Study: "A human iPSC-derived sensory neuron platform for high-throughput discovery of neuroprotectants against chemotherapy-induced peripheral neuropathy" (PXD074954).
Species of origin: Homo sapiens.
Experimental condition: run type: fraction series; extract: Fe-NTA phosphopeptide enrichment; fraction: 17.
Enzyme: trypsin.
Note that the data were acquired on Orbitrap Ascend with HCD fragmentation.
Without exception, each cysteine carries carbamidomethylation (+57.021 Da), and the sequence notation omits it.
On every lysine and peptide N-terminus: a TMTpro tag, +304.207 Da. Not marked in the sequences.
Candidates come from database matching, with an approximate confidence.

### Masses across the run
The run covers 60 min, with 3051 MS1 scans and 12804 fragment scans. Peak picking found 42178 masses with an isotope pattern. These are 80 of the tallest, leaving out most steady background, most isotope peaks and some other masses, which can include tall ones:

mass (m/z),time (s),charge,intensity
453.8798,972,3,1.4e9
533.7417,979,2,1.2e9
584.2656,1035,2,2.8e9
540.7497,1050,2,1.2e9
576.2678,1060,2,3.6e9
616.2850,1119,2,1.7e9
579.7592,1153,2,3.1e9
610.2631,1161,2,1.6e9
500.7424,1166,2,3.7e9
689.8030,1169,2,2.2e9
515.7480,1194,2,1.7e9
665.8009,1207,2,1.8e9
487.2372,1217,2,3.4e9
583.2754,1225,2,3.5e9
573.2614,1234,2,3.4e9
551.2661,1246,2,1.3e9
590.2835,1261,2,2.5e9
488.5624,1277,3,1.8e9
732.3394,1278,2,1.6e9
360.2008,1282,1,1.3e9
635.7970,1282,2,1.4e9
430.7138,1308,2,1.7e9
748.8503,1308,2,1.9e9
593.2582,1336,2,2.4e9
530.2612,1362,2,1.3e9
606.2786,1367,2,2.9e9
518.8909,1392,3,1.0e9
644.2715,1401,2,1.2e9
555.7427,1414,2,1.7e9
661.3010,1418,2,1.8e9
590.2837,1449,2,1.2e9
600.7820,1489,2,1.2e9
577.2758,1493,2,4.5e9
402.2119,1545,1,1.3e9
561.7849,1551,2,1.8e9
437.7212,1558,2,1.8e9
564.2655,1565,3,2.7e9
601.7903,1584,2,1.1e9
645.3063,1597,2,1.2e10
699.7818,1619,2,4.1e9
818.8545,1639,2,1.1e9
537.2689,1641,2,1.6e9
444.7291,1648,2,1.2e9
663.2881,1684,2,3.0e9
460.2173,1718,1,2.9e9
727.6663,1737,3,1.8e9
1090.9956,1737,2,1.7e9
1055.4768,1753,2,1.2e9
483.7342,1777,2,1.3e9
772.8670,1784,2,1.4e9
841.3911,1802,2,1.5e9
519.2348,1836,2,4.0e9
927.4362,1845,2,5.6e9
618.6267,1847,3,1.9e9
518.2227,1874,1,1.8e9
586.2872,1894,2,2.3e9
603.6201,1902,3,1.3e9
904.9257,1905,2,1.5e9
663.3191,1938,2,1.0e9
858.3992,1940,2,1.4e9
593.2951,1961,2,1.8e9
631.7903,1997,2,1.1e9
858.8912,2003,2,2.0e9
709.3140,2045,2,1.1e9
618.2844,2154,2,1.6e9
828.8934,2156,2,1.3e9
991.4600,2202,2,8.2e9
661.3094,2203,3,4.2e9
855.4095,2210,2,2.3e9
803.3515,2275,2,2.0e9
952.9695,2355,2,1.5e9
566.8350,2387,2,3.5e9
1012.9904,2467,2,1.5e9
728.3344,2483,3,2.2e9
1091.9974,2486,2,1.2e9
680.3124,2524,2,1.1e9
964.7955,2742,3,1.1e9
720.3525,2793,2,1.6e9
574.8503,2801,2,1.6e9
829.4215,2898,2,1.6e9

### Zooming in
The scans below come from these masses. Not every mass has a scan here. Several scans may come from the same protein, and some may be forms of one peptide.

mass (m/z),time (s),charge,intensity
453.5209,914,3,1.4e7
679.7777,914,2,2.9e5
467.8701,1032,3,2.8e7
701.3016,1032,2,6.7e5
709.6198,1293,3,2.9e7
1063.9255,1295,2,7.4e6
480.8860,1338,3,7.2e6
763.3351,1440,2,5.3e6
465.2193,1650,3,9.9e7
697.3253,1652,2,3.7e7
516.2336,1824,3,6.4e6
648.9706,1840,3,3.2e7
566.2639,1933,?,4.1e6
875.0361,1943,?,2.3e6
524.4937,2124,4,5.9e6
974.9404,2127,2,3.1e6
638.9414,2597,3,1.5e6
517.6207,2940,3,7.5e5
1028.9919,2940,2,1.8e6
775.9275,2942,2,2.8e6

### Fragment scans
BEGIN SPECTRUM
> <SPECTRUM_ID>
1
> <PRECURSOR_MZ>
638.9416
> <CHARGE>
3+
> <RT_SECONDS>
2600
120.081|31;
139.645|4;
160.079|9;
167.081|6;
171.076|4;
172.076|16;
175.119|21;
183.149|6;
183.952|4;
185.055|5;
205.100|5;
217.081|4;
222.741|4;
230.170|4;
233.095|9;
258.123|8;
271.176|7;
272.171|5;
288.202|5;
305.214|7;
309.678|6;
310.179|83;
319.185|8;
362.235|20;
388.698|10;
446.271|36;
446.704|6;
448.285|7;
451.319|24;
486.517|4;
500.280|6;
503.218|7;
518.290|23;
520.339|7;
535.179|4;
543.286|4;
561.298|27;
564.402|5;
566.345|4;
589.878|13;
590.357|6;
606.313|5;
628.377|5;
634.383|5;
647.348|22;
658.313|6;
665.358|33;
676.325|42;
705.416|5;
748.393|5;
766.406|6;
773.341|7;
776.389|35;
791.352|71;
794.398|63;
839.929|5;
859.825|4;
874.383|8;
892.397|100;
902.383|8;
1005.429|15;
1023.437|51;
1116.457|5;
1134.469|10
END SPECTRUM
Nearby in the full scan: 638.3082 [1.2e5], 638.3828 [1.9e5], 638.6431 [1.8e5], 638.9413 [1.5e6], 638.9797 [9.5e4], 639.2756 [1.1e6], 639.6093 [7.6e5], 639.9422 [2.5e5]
Suggested sequence: GSS[+79.9663]FEMTDDDSAIR
Conf.: toss-up
Other possibilities: GS[+79.9663]SFEMTDDDSAIR, toss-up
Peak labels under the best match: 892.40 = y8 | 791.35 = y7 | 794.40 = b5-H3PO4 | 676.33 = y6 | 446.27 = y4 | 665.36 = b4-H3PO4 | 120.08 = Imm-F | 561.30 = y5 | 518.29 = b3-H3PO4 | 175.12 = y1 | 362.24 = b1 | 1005.43 = y9-H2O | 1134.47 = y10-H2O | 233.10 = MT internal | 773.34 = y7-H2O | 503.22 = y9-H2O(2+) | 305.21 = tag ion | 271.18 = y2-NH3 | 658.31 = y6-H2O | 446.70 = y8(2+) | 205.10 = MT-CO internal | 288.20 = y2 | 217.08 = TD internal | 543.29 = y5-H2O

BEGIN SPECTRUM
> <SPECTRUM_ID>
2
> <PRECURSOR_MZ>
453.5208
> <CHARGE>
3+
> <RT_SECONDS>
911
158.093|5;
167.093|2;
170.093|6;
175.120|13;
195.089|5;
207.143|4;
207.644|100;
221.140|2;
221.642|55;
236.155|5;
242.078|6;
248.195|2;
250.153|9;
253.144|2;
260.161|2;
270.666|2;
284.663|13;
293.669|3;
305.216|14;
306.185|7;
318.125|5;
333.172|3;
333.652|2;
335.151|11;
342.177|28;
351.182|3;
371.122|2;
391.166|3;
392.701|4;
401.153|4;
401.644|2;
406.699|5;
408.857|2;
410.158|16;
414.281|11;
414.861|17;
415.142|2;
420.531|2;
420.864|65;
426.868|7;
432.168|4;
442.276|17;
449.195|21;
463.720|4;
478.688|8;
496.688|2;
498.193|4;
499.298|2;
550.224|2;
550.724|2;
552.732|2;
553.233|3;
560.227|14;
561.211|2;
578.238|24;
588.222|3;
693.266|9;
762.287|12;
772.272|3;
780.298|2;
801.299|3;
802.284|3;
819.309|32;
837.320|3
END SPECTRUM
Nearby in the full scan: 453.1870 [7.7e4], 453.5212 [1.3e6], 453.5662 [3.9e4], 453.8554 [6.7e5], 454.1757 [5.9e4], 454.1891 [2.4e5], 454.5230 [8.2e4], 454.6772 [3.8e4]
Suggested sequence: HGS[+79.9663]DENCR
Conf.: near certain
Peak labels: 420.86 = precursor-H3PO4(3+) | 221.64 = b1(2+) | 819.31 = y7-H3PO4 | 342.18 = b4-H3PO4(2+) | 578.24 = y4 | 449.20 = y3 | 442.28 = b1 | 410.16 = y7-H3PO4(2+) | 305.22 = tag ion | 560.23 = y4-H2O | 175.12 = y1 | 284.66 = b3-H3PO4(2+) | 762.29 = y6-H3PO4 | 414.28 = a1 | 335.15 = y2 | 693.27 = y5 | 250.15 = b2(2+) | 318.13 = y2-NH3 | 406.70 = b5-H3PO4(2+) | 158.09 = y1-NH3 | 432.17 = y3-NH3 | 463.72 = b6-H3PO4(2+) | 391.17 = b4(2+) | 499.30 = b2 | 333.65 = b3(2+) | 561.21 = y4-NH3

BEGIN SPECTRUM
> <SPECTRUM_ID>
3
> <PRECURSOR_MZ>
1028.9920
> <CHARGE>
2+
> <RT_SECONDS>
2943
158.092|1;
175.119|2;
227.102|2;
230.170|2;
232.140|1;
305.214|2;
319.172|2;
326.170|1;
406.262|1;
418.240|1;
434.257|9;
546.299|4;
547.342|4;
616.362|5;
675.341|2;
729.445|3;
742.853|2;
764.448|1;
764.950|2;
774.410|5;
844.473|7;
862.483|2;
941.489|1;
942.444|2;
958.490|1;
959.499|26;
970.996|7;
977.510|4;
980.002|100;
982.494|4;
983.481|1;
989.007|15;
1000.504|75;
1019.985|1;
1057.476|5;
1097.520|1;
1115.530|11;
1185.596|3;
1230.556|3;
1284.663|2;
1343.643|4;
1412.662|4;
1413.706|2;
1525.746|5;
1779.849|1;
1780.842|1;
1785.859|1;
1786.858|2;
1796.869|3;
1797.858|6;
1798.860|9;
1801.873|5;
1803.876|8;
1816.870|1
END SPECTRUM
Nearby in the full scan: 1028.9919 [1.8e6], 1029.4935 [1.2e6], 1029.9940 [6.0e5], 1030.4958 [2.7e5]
Suggested sequence: ELS[+79.9663]LDDPEVEQVSGR
Conf.: near certain
Peak labels: 980.00 = precursor-H3PO4(2+) | 1000.50 = y9 | 959.50 = b6-H3PO4 | 1115.53 = y10 | 434.26 = b1 | 844.47 = b5-H3PO4 | 616.36 = b3-H3PO4 | 774.41 = y7 | 1525.75 = y14-H3PO4 | 1057.48 = b6 | 546.30 = y5 | 1412.66 = y13-H3PO4 | 547.34 = b2 | 982.49 = y9-H2O | 1343.64 = y12 | 1230.56 = y11 | 1185.60 = b8-H3PO4 | 729.45 = b4-H3PO4 | 675.34 = y6 | 175.12 = y1 | 1413.71 = b10-H3PO4 | 1284.66 = b9-H3PO4 | 319.17 = y3 | 305.21 = tag ion | 942.44 = b5 | 227.10 = PE internal | 406.26 = a1 | 1019.99 = precursor-H2O(2+) | 983.48 = y9-NH3 | 418.24 = y4 | 326.17 = PEV internal | 232.14 = y2 | 1097.52 = y10-H2O | 158.09 = y1-NH3

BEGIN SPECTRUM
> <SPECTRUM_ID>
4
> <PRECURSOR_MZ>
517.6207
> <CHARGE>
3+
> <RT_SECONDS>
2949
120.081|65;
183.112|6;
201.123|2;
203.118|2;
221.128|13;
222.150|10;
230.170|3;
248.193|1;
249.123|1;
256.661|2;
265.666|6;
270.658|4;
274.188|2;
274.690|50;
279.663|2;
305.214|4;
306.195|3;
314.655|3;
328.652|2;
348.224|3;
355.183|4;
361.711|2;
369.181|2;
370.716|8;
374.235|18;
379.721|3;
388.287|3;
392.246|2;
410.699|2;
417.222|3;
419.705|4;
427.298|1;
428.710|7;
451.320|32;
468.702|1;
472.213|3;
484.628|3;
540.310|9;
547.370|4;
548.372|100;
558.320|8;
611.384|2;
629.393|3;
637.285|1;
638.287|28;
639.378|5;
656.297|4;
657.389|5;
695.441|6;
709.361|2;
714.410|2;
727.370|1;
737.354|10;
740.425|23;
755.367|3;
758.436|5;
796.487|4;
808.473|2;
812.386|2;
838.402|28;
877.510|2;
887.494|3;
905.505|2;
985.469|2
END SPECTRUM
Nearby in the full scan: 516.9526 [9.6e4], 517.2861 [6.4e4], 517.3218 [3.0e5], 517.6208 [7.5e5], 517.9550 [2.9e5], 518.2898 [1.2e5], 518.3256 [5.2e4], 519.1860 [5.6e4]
Suggested sequence: S[+79.9663]PSVTFPK
Conf.: near certain
Peak labels: 548.37 = y2 | 120.08 = Imm-F | 274.69 = y2(2+) | 451.32 = y1 | 638.29 = b3-H2O | 838.40 = b5-H2O | 221.13 = TF-CO internal | 737.35 = b4-H2O | 558.32 = b3-H3PO4 | 695.44 = y3 | 183.11 = VT-H2O internal | 758.44 = b5-H3PO4 | 657.39 = b4-H3PO4 | 796.49 = y4 | 305.21 = tag ion | 656.30 = b3 | 472.21 = b1 | 348.22 = y3(2+) | 755.37 = b4 | 905.51 = b6-H3PO4 | 201.12 = VT internal | 985.47 = b6-H2O | 727.37 = a4 | 249.12 = TF internal

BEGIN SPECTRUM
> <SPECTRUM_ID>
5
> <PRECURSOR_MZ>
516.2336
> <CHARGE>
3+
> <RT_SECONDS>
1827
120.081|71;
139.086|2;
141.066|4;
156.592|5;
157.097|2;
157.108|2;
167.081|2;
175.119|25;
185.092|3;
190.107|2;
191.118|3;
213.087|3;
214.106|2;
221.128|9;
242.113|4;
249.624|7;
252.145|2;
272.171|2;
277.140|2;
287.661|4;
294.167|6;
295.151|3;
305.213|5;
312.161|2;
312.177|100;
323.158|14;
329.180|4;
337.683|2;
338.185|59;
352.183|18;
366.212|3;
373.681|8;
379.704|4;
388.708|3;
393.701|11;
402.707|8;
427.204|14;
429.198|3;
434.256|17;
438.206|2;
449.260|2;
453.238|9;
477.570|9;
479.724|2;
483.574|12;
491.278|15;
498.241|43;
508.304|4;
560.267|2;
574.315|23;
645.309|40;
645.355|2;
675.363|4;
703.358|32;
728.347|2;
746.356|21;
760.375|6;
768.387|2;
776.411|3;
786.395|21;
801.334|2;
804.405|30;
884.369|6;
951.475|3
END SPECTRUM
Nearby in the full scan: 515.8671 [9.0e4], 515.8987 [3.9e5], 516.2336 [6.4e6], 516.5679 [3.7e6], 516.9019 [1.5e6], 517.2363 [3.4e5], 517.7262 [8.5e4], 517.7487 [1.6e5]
Suggested sequence: EGT[+79.9663]ETFADHR
Conf.: near certain
Peak labels: 312.18 = y2 | 120.08 = Imm-F | 498.24 = y4 | 645.31 = y5 | 703.36 = b4-H3PO4 | 804.41 = b5-H3PO4 | 175.12 = y1 | 574.32 = b3-H3PO4 | 746.36 = y6 | 434.26 = b1 | 491.28 = b2 | 323.16 = y5(2+) | 427.20 = y3 | 483.57 = precursor-H3PO4(3+) | 373.68 = y6(2+) | 249.62 = y4(2+) | 884.37 = b5-H2O | 294.17 = y2-H2O | 305.21 = tag ion | 156.59 = y2(2+) | 295.15 = y2-NH3 | 951.48 = b6-H3PO4 | 429.20 = y7-H2O(2+) | 801.33 = b4 | 728.35 = y6-H2O | 214.11 = y3(2+) | 438.21 = y7(2+) | 479.72 = y8-H3PO4(2+) | 157.11 = y1-H2O

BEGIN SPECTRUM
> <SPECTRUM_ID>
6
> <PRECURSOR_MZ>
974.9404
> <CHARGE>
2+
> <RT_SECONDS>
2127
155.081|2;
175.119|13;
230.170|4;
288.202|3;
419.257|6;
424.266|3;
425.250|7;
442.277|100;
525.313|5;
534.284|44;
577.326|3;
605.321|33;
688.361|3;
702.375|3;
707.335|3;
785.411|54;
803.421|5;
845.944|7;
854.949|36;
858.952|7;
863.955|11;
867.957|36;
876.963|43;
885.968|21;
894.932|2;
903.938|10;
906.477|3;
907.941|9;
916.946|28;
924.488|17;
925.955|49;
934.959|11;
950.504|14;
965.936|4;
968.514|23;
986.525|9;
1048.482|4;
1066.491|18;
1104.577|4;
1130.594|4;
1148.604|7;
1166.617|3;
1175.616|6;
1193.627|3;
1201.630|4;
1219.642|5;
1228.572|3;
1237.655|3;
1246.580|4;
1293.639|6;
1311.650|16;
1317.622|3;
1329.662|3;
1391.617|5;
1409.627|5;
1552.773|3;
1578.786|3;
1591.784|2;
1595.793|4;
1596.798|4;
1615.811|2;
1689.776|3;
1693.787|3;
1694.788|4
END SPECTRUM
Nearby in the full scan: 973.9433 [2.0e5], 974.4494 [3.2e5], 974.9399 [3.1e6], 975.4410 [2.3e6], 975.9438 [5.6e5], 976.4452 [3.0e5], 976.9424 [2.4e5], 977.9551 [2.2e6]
Suggested sequence: NDAPT[+79.9663]PGTSTT[+79.9663]PGLR
Conf.: very likely
Peak labels: 442.28 = y4 | 785.41 = b5-H3PO4 | 925.96 = precursor-H3PO4(2+) | 534.28 = b2 | 605.32 = b3 | 968.51 = y10-H3PO4 | 1066.49 = y10 | 175.12 = y1 | 425.25 = y4-NH3 | 419.26 = b1 | 1409.63 = b11-H3PO4 | 525.31 = y5-H3PO4 | 1246.58 = y12-H3PO4 | 1048.48 = y10-H2O | 965.94 = precursor-H2O(2+) | 702.38 = b4 | 577.33 = a3 | 288.20 = y2 | 424.27 = y4-H2O | 1317.62 = y13-H3PO4 | 155.08 = PG internal

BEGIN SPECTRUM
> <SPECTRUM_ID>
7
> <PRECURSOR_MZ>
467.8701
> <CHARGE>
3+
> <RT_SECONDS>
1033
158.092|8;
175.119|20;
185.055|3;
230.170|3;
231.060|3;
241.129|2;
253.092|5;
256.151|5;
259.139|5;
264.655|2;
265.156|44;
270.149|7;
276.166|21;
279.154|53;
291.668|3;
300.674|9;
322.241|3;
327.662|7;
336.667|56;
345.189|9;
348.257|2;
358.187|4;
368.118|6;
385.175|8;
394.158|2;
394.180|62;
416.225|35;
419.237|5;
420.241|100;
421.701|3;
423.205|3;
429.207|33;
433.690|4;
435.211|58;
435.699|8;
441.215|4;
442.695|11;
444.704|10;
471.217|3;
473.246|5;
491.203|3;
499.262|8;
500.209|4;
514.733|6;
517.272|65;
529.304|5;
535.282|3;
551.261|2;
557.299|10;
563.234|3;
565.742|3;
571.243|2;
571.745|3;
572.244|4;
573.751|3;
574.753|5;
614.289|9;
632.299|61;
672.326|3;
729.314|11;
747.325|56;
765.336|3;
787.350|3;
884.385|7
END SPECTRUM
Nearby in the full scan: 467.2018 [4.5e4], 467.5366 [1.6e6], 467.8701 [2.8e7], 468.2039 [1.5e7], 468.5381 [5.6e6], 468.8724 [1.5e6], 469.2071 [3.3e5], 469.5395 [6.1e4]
Suggested sequence: DHDDTAS[+79.9663]TR
Conf.: likely
Other possibilities: DHDDT[+79.9663]ASTR, long shot
Peak labels under the best match: 420.24 = b1 | 517.27 = y5-H3PO4 | 394.18 = b4(2+) | 632.30 = y6-H3PO4 | 435.21 = precursor-H3PO4(3+) | 336.67 = b3(2+) | 747.33 = y7-H3PO4 | 279.15 = b2(2+) | 416.23 = y4-H3PO4 | 276.17 = y2 | 175.12 = y1 | 442.70 = y8-H3PO4(2+) | 557.30 = b2 | 444.70 = b5(2+) | 345.19 = y3-H3PO4 | 158.09 = y1-NH3 | 385.18 = b4-H2O(2+) | 435.70 = b5-H2O(2+) | 327.66 = b3-H2O(2+) | 270.15 = b2-H2O(2+) | 884.39 = y8-H3PO4 | 514.73 = b7-H3PO4(2+) | 368.12 = HDD internal | 259.14 = y2-NH3 | 253.09 = HD internal | 529.30 = a2 | 787.35 = b4 | 231.06 = DD internal | 471.22 = b6-H2O(2+) | 672.33 = b3

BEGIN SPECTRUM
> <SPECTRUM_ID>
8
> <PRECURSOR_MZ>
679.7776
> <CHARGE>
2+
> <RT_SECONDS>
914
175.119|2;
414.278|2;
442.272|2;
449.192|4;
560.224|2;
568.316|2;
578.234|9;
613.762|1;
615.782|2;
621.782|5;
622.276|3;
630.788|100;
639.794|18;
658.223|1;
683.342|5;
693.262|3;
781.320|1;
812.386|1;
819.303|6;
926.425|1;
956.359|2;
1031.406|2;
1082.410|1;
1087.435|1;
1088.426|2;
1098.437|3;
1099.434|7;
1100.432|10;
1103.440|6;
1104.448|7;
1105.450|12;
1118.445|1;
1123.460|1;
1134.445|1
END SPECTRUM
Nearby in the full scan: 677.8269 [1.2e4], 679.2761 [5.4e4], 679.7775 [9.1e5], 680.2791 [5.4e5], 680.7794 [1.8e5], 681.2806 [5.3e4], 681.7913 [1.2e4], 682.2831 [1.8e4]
The same neutral mass as scan 2, at another charge and at about the same time. The peaks in common include scan 2's b1, y1, y3, y4 and y5.
Suggested sequence: HGS[+79.9663]DENCR
Conf.: near certain
Peak labels: 630.79 = precursor-H3PO4(2+) | 578.23 = y4 | 819.30 = y7-H3PO4 | 683.34 = b4-H3PO4 | 449.19 = y3 | 693.26 = y5 | 442.27 = b1 | 560.22 = y4-H2O | 175.12 = y1 | 414.28 = a1 | 568.32 = b3-H3PO4 | 812.39 = b5-H3PO4 | 926.43 = b6-H3PO4 | 781.32 = b4

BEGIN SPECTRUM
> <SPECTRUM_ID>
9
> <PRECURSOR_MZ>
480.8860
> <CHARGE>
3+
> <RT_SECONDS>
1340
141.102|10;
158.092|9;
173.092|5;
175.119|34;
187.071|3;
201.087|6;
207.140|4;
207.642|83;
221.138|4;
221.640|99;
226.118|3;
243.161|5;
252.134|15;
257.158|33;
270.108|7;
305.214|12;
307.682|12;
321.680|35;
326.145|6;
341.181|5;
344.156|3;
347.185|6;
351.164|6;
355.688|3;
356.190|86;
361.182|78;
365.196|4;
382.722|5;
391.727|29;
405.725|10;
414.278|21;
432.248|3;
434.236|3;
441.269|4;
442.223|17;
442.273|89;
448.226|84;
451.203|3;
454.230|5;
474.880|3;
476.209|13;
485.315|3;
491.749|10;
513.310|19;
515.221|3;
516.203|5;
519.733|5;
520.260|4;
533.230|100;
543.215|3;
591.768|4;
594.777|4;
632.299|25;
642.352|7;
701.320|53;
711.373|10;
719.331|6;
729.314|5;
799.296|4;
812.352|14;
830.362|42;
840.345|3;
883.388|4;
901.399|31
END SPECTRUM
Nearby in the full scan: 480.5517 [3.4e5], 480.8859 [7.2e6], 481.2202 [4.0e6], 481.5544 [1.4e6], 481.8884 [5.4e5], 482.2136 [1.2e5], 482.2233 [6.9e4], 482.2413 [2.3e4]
Suggested sequence: HAES[+79.9663]VGDGER
Conf.: near certain
Peak labels: 533.23 = y5 | 221.64 = b1(2+) | 442.27 = b1 | 356.19 = b4-H3PO4(2+) | 448.23 = precursor-H3PO4(3+) | 361.18 = y3 | 701.32 = y7-H3PO4 | 830.36 = y8-H3PO4 | 321.68 = b3(2+) | 175.12 = y1 | 257.16 = b2(2+) | 901.40 = y9-H3PO4 | 632.30 = y6 | 414.28 = a1 | 513.31 = b2 | 476.21 = y4 | 305.21 = tag ion | 405.73 = b5-H3PO4(2+) | 711.37 = b4-H3PO4 | 491.75 = b7-H3PO4(2+) | 158.09 = y1-NH3 | 642.35 = b3 | 351.16 = y7-H3PO4(2+) | 201.09 = AE internal | 173.09 = AE-CO internal | 516.20 = y5-NH3 | 520.26 = b8-H3PO4(2+) | 799.30 = y7 | 344.16 = y3-NH3 | 451.20 = y9-H3PO4(2+) | 434.24 = b6-H3PO4(2+) | 187.07 = GE internal | 515.22 = y5-H2O | 474.88 = precursor-H2O(3+) | 485.32 = a2

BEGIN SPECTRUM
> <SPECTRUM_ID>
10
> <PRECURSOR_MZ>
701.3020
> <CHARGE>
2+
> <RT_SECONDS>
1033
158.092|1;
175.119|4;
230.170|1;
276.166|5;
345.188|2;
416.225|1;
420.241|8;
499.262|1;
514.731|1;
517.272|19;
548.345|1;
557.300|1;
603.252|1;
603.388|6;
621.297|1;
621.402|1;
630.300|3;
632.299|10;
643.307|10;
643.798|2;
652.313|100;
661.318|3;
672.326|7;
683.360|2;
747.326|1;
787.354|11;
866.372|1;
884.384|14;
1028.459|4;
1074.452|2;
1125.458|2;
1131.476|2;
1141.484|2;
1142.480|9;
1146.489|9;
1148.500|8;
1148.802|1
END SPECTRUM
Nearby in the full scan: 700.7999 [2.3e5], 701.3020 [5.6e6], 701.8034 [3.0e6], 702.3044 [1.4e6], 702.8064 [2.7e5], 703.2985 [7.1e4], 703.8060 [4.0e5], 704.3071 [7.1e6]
Suggested sequence: DHDDTAS[+79.9663]TR
Conf.: near certain
Peak labels: 652.31 = precursor-H3PO4(2+) | 517.27 = y5-H3PO4 | 884.38 = y8-H3PO4 | 787.35 = b4 | 632.30 = y6-H3PO4 | 420.24 = b1 | 672.33 = b3 | 276.17 = y2 | 175.12 = y1 | 1028.46 = b7-H3PO4 | 345.19 = y3-H3PO4 | 747.33 = y7-H3PO4 | 158.09 = y1-NH3 | 416.23 = y4-H3PO4 | 557.30 = b2 | 514.73 = b7-H3PO4(2+)

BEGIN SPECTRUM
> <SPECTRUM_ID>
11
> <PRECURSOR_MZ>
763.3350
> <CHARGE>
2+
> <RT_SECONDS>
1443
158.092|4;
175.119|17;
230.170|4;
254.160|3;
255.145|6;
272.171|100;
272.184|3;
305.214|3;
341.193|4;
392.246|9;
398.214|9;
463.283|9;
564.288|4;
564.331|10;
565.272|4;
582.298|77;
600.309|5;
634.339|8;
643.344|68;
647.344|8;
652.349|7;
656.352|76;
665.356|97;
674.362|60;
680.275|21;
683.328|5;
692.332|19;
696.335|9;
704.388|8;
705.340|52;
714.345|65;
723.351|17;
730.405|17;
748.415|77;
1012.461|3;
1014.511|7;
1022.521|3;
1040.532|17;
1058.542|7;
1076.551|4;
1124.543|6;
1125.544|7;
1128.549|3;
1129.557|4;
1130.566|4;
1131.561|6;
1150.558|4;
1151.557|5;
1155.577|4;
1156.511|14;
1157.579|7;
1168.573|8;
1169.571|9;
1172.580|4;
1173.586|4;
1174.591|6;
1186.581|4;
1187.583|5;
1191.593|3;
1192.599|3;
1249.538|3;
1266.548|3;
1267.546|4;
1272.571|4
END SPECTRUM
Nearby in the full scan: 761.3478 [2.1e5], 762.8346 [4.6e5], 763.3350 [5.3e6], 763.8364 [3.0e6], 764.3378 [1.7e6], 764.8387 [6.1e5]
Suggested sequence: SATTT[+79.9663]PSGS[+79.9663]PR
Conf.: very likely
Other possibilities: SATT[+79.9663]TPSGS[+79.9663]PR, long shot
Peak labels under the best match: 272.17 = y2 | 748.42 = b5-H3PO4 | 582.30 = y6-H3PO4 | 714.35 = precursor-H3PO4(2+) | 680.28 = y6 | 175.12 = y1 | 1156.51 = b9-H3PO4 | 564.33 = b3 | 398.21 = y4-H3PO4 | 392.25 = b1 | 463.28 = b2 | 255.15 = y2-NH3 | 158.09 = y1-NH3 | 341.19 = y3-H3PO4 | 254.16 = y2-H2O | 1012.46 = b7-H2O | 305.21 = tag ion

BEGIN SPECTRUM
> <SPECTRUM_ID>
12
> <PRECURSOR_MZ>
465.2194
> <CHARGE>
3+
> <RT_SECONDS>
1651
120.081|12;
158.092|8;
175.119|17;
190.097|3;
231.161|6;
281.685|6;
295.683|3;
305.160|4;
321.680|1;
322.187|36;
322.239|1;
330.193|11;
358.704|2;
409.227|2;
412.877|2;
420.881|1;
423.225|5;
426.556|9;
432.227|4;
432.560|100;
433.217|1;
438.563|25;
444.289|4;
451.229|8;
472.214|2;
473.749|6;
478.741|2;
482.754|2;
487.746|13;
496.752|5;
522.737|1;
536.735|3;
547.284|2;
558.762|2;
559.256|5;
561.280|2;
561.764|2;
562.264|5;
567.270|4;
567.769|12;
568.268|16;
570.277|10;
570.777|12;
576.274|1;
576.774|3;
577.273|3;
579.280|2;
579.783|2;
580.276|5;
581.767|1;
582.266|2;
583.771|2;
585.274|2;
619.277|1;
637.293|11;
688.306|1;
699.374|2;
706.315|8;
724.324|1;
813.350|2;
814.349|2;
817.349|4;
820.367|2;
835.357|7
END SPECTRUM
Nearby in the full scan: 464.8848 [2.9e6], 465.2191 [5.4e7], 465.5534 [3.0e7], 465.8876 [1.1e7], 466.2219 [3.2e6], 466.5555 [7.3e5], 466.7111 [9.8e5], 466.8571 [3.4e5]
Suggested sequence: RES[+79.9663]GEEFR
Conf.: near certain
Peak labels: 432.56 = precursor-H3PO4(3+) | 322.19 = y2 | 175.12 = y1 | 487.75 = b6-H3PO4(2+) | 120.08 = Imm-F | 637.29 = y5 | 330.19 = b3-H3PO4(2+) | 706.32 = y6-H3PO4 | 158.09 = y1-NH3 | 451.23 = y3 | 835.36 = y7-H3PO4 | 231.16 = b1(2+) | 562.26 = y4-H2O | 423.23 = b5-H3PO4(2+) | 580.28 = y4 | 305.16 = y2-NH3 | 295.68 = b2(2+) | 536.74 = b6(2+) | 358.70 = b4-H3PO4(2+) | 472.21 = b5(2+) | 561.28 = b7-H3PO4(2+) | 433.22 = y3-H2O | 619.28 = y5-H2O

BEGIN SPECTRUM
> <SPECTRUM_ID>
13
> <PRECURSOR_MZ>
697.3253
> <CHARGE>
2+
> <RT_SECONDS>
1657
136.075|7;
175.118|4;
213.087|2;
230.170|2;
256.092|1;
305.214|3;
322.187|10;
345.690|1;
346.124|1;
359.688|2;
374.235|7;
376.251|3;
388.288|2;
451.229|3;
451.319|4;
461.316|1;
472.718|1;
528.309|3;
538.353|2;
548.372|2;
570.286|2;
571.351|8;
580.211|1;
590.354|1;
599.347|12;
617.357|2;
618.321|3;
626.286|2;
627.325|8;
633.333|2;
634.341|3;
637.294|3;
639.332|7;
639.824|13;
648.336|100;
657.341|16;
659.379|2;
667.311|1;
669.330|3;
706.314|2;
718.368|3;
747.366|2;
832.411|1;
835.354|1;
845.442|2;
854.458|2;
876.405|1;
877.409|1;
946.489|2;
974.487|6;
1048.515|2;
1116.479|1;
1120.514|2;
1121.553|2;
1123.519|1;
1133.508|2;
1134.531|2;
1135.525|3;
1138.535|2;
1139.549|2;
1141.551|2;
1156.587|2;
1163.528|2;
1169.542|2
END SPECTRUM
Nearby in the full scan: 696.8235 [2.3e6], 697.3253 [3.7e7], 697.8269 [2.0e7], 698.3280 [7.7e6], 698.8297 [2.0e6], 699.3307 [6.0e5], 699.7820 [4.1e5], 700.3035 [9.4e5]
The same neutral mass as scan 12, in a different charge state and at about the same time. The peaks in common include that scan's y1, y2, y3 and y5.
Suggested sequence: RES[+79.9663]GEEFR
Conf.: near certain
Peak labels: 648.34 = precursor-H3PO4(2+) | 322.19 = y2 | 974.49 = b6-H3PO4 | 175.12 = y1 | 637.29 = y5 | 305.21 = tag ion | 451.23 = y3 | 659.38 = b3-H3PO4 | 706.31 = y6-H3PO4 | 1121.55 = b7-H3PO4 | 845.44 = b5-H3PO4 | 835.35 = y7-H3PO4 | 461.32 = b1 | 590.35 = b2

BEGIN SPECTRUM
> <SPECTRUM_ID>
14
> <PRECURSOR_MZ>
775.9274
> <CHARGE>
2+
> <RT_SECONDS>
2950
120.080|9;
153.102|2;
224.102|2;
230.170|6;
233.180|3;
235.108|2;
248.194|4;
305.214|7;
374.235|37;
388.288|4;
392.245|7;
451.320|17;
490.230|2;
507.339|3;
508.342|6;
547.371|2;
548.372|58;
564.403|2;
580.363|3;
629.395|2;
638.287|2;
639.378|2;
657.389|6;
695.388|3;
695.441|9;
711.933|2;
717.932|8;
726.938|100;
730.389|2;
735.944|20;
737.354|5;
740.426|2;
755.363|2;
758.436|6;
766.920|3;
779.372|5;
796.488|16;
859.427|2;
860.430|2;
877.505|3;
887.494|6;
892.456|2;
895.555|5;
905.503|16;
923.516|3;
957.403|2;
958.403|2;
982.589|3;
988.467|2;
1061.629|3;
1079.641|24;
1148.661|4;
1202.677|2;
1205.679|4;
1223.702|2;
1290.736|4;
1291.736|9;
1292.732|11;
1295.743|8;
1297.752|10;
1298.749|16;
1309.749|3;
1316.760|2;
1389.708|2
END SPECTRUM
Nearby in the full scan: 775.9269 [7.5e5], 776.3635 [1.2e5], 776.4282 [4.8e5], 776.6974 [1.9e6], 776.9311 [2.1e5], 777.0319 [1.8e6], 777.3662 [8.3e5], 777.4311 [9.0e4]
Same neutral mass as scan 4, at another charge and at about the same time. The peaks in common include that scan's b4, y1, y2, y3 and y4.
Suggested sequence: S[+79.9663]PSVTFPK
Conf.: near certain
Peak labels: 726.94 = precursor-H3PO4(2+) | 548.37 = y2 | 1079.64 = y7 | 451.32 = y1 | 905.50 = b6-H3PO4 | 796.49 = y4 | 120.08 = Imm-F | 695.44 = y3 | 305.21 = tag ion | 657.39 = b4-H3PO4 | 758.44 = b5-H3PO4 | 737.35 = b4-H2O | 895.56 = y5 | 1061.63 = y7-H2O | 982.59 = y6 | 766.92 = precursor-H2O(2+) | 638.29 = b3-H2O | 755.36 = b4

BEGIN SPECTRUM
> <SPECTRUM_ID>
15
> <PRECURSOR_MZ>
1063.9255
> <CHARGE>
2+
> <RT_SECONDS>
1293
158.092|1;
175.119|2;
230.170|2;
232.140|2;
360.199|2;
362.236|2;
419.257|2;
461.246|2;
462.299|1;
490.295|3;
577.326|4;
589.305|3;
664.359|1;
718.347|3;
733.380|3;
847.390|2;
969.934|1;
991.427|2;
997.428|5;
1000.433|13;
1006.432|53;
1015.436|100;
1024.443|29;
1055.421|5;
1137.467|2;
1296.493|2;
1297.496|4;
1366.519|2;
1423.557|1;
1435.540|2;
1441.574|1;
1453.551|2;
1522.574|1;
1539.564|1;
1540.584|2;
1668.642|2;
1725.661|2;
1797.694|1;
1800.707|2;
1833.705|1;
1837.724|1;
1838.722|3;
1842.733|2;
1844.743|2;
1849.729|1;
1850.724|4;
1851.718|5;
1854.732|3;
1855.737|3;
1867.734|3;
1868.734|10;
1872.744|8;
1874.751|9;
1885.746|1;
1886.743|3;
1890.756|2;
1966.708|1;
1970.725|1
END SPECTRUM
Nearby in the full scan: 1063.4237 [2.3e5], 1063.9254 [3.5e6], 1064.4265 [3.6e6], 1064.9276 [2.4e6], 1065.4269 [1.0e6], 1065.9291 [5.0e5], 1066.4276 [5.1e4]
Suggested sequence: GGASSS[+79.9663]CCEEEQTQGR
Conf.: very likely
Peak labels: 1055.42 = precursor-NH3(2+) | 577.33 = b4 | 490.30 = b3 | 718.35 = y6 | 589.31 = y5 | 733.38 = b6-H3PO4 | 175.12 = y1 | 847.39 = y7 | 1296.49 = y10 | 362.24 = b1 | 232.14 = y2 | 461.25 = y4 | 419.26 = b2 | 360.20 = y3 | 664.36 = b5 | 462.30 = a3 | 158.09 = y1-NH3

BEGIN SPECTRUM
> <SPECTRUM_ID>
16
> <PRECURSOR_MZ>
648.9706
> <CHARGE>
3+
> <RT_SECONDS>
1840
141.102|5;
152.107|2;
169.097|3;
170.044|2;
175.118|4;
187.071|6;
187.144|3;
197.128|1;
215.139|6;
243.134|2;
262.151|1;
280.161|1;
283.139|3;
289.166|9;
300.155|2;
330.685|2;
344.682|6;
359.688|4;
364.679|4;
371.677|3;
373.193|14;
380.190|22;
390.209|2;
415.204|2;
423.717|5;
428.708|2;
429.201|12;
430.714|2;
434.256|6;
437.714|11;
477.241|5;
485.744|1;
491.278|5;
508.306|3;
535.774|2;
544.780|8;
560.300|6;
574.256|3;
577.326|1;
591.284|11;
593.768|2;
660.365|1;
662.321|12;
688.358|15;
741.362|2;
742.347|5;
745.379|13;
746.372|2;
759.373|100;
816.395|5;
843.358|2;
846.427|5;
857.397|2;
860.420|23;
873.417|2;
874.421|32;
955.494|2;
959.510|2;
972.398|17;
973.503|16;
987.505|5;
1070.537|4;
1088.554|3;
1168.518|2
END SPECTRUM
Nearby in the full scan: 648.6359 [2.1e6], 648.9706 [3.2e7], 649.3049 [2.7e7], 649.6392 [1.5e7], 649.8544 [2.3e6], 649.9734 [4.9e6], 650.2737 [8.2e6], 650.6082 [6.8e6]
Suggested sequence: EGS[+79.9663]QGELTPANSQSR
Conf.: near certain
Peak labels: 759.37 = y7 | 874.42 = b6-H3PO4 | 860.42 = y8 | 380.19 = y7(2+) | 972.40 = b6 | 973.50 = y9 | 688.36 = b4-H3PO4 | 745.38 = b5-H3PO4 | 662.32 = y6 | 591.28 = y5 | 187.07 = GE internal | 215.14 = LT internal | 434.26 = b1 | 560.30 = b3-H3PO4 | 987.51 = b7-H3PO4 | 477.24 = y4 | 491.28 = b2 | 141.10 = PA-CO internal | 742.35 = y7-NH3 | 175.12 = y1 | 1088.55 = b8-H3PO4 | 283.14 = PAN internal | 169.10 = PA internal | 187.14 = LT-CO internal | 371.68 = y7-NH3(2+) | 574.26 = y5-NH3 | 430.71 = y8(2+) | 843.36 = b5 | 741.36 = y7-H2O | 955.49 = y9-H2O | 1168.52 = b8-H2O | 300.16 = GEL internal | 390.21 = y3 | 243.13 = EL internal | 262.15 = y2 | 197.13 = LT-H2O internal

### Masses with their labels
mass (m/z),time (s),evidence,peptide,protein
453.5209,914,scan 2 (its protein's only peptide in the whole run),HGS[+79.9663]DENCR,RFTN2 (rests on one peptide)
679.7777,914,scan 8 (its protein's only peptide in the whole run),HGS[+79.9663]DENCR,RFTN2 (rests on one peptide)
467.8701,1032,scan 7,DHDDTAS[+79.9663]TR (site uncertain),MEIS1
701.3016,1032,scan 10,DHDDTAS[+79.9663]TR,MEIS1
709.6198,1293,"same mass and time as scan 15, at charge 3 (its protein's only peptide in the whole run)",GGASSS[+79.9663]CCEEEQTQGR,TSR3 (rests on one peptide)
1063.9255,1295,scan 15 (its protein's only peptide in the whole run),GGASSS[+79.9663]CCEEEQTQGR,TSR3 (rests on one peptide)
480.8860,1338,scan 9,HAES[+79.9663]VGDGER,LRPAP1
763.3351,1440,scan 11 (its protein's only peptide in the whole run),SATTT[+79.9663]PSGS[+79.9663]PR (site uncertain),AAK1 (rests on one peptide)
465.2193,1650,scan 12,RES[+79.9663]GEEFR,LRPAP1
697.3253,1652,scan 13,RES[+79.9663]GEEFR,LRPAP1
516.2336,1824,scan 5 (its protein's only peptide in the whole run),EGT[+79.9663]ETFADHR,TLN1 (rests on one peptide)
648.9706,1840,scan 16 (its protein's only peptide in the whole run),EGS[+79.9663]QGELTPANSQSR,GPS1 (rests on one peptide)
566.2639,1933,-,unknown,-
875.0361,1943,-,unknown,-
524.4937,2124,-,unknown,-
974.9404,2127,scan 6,NDAPT[+79.9663]PGTSTT[+79.9663]PGLR,TLE3
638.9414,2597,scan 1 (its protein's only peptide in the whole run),GSS[+79.9663]FEMTDDDSAIR (site uncertain),DHX30 (rests on one peptide)
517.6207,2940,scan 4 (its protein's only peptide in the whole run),S[+79.9663]PSVTFPK,NICN1 (rests on one peptide)
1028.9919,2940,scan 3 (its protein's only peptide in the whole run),ELS[+79.9663]LDDPEVEQVSGR,AARSD1 (rests on one peptide)
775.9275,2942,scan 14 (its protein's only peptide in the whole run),S[+79.9663]PSVTFPK,NICN1 (rests on one peptide)

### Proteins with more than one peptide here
- Scans 9, 12 and 13: 2 peptides of Alpha-2-macroglobulin receptor-associated protein (LRPAP1, P30533). These scans cover residues 48-55 and 307-316 of its 357 residues.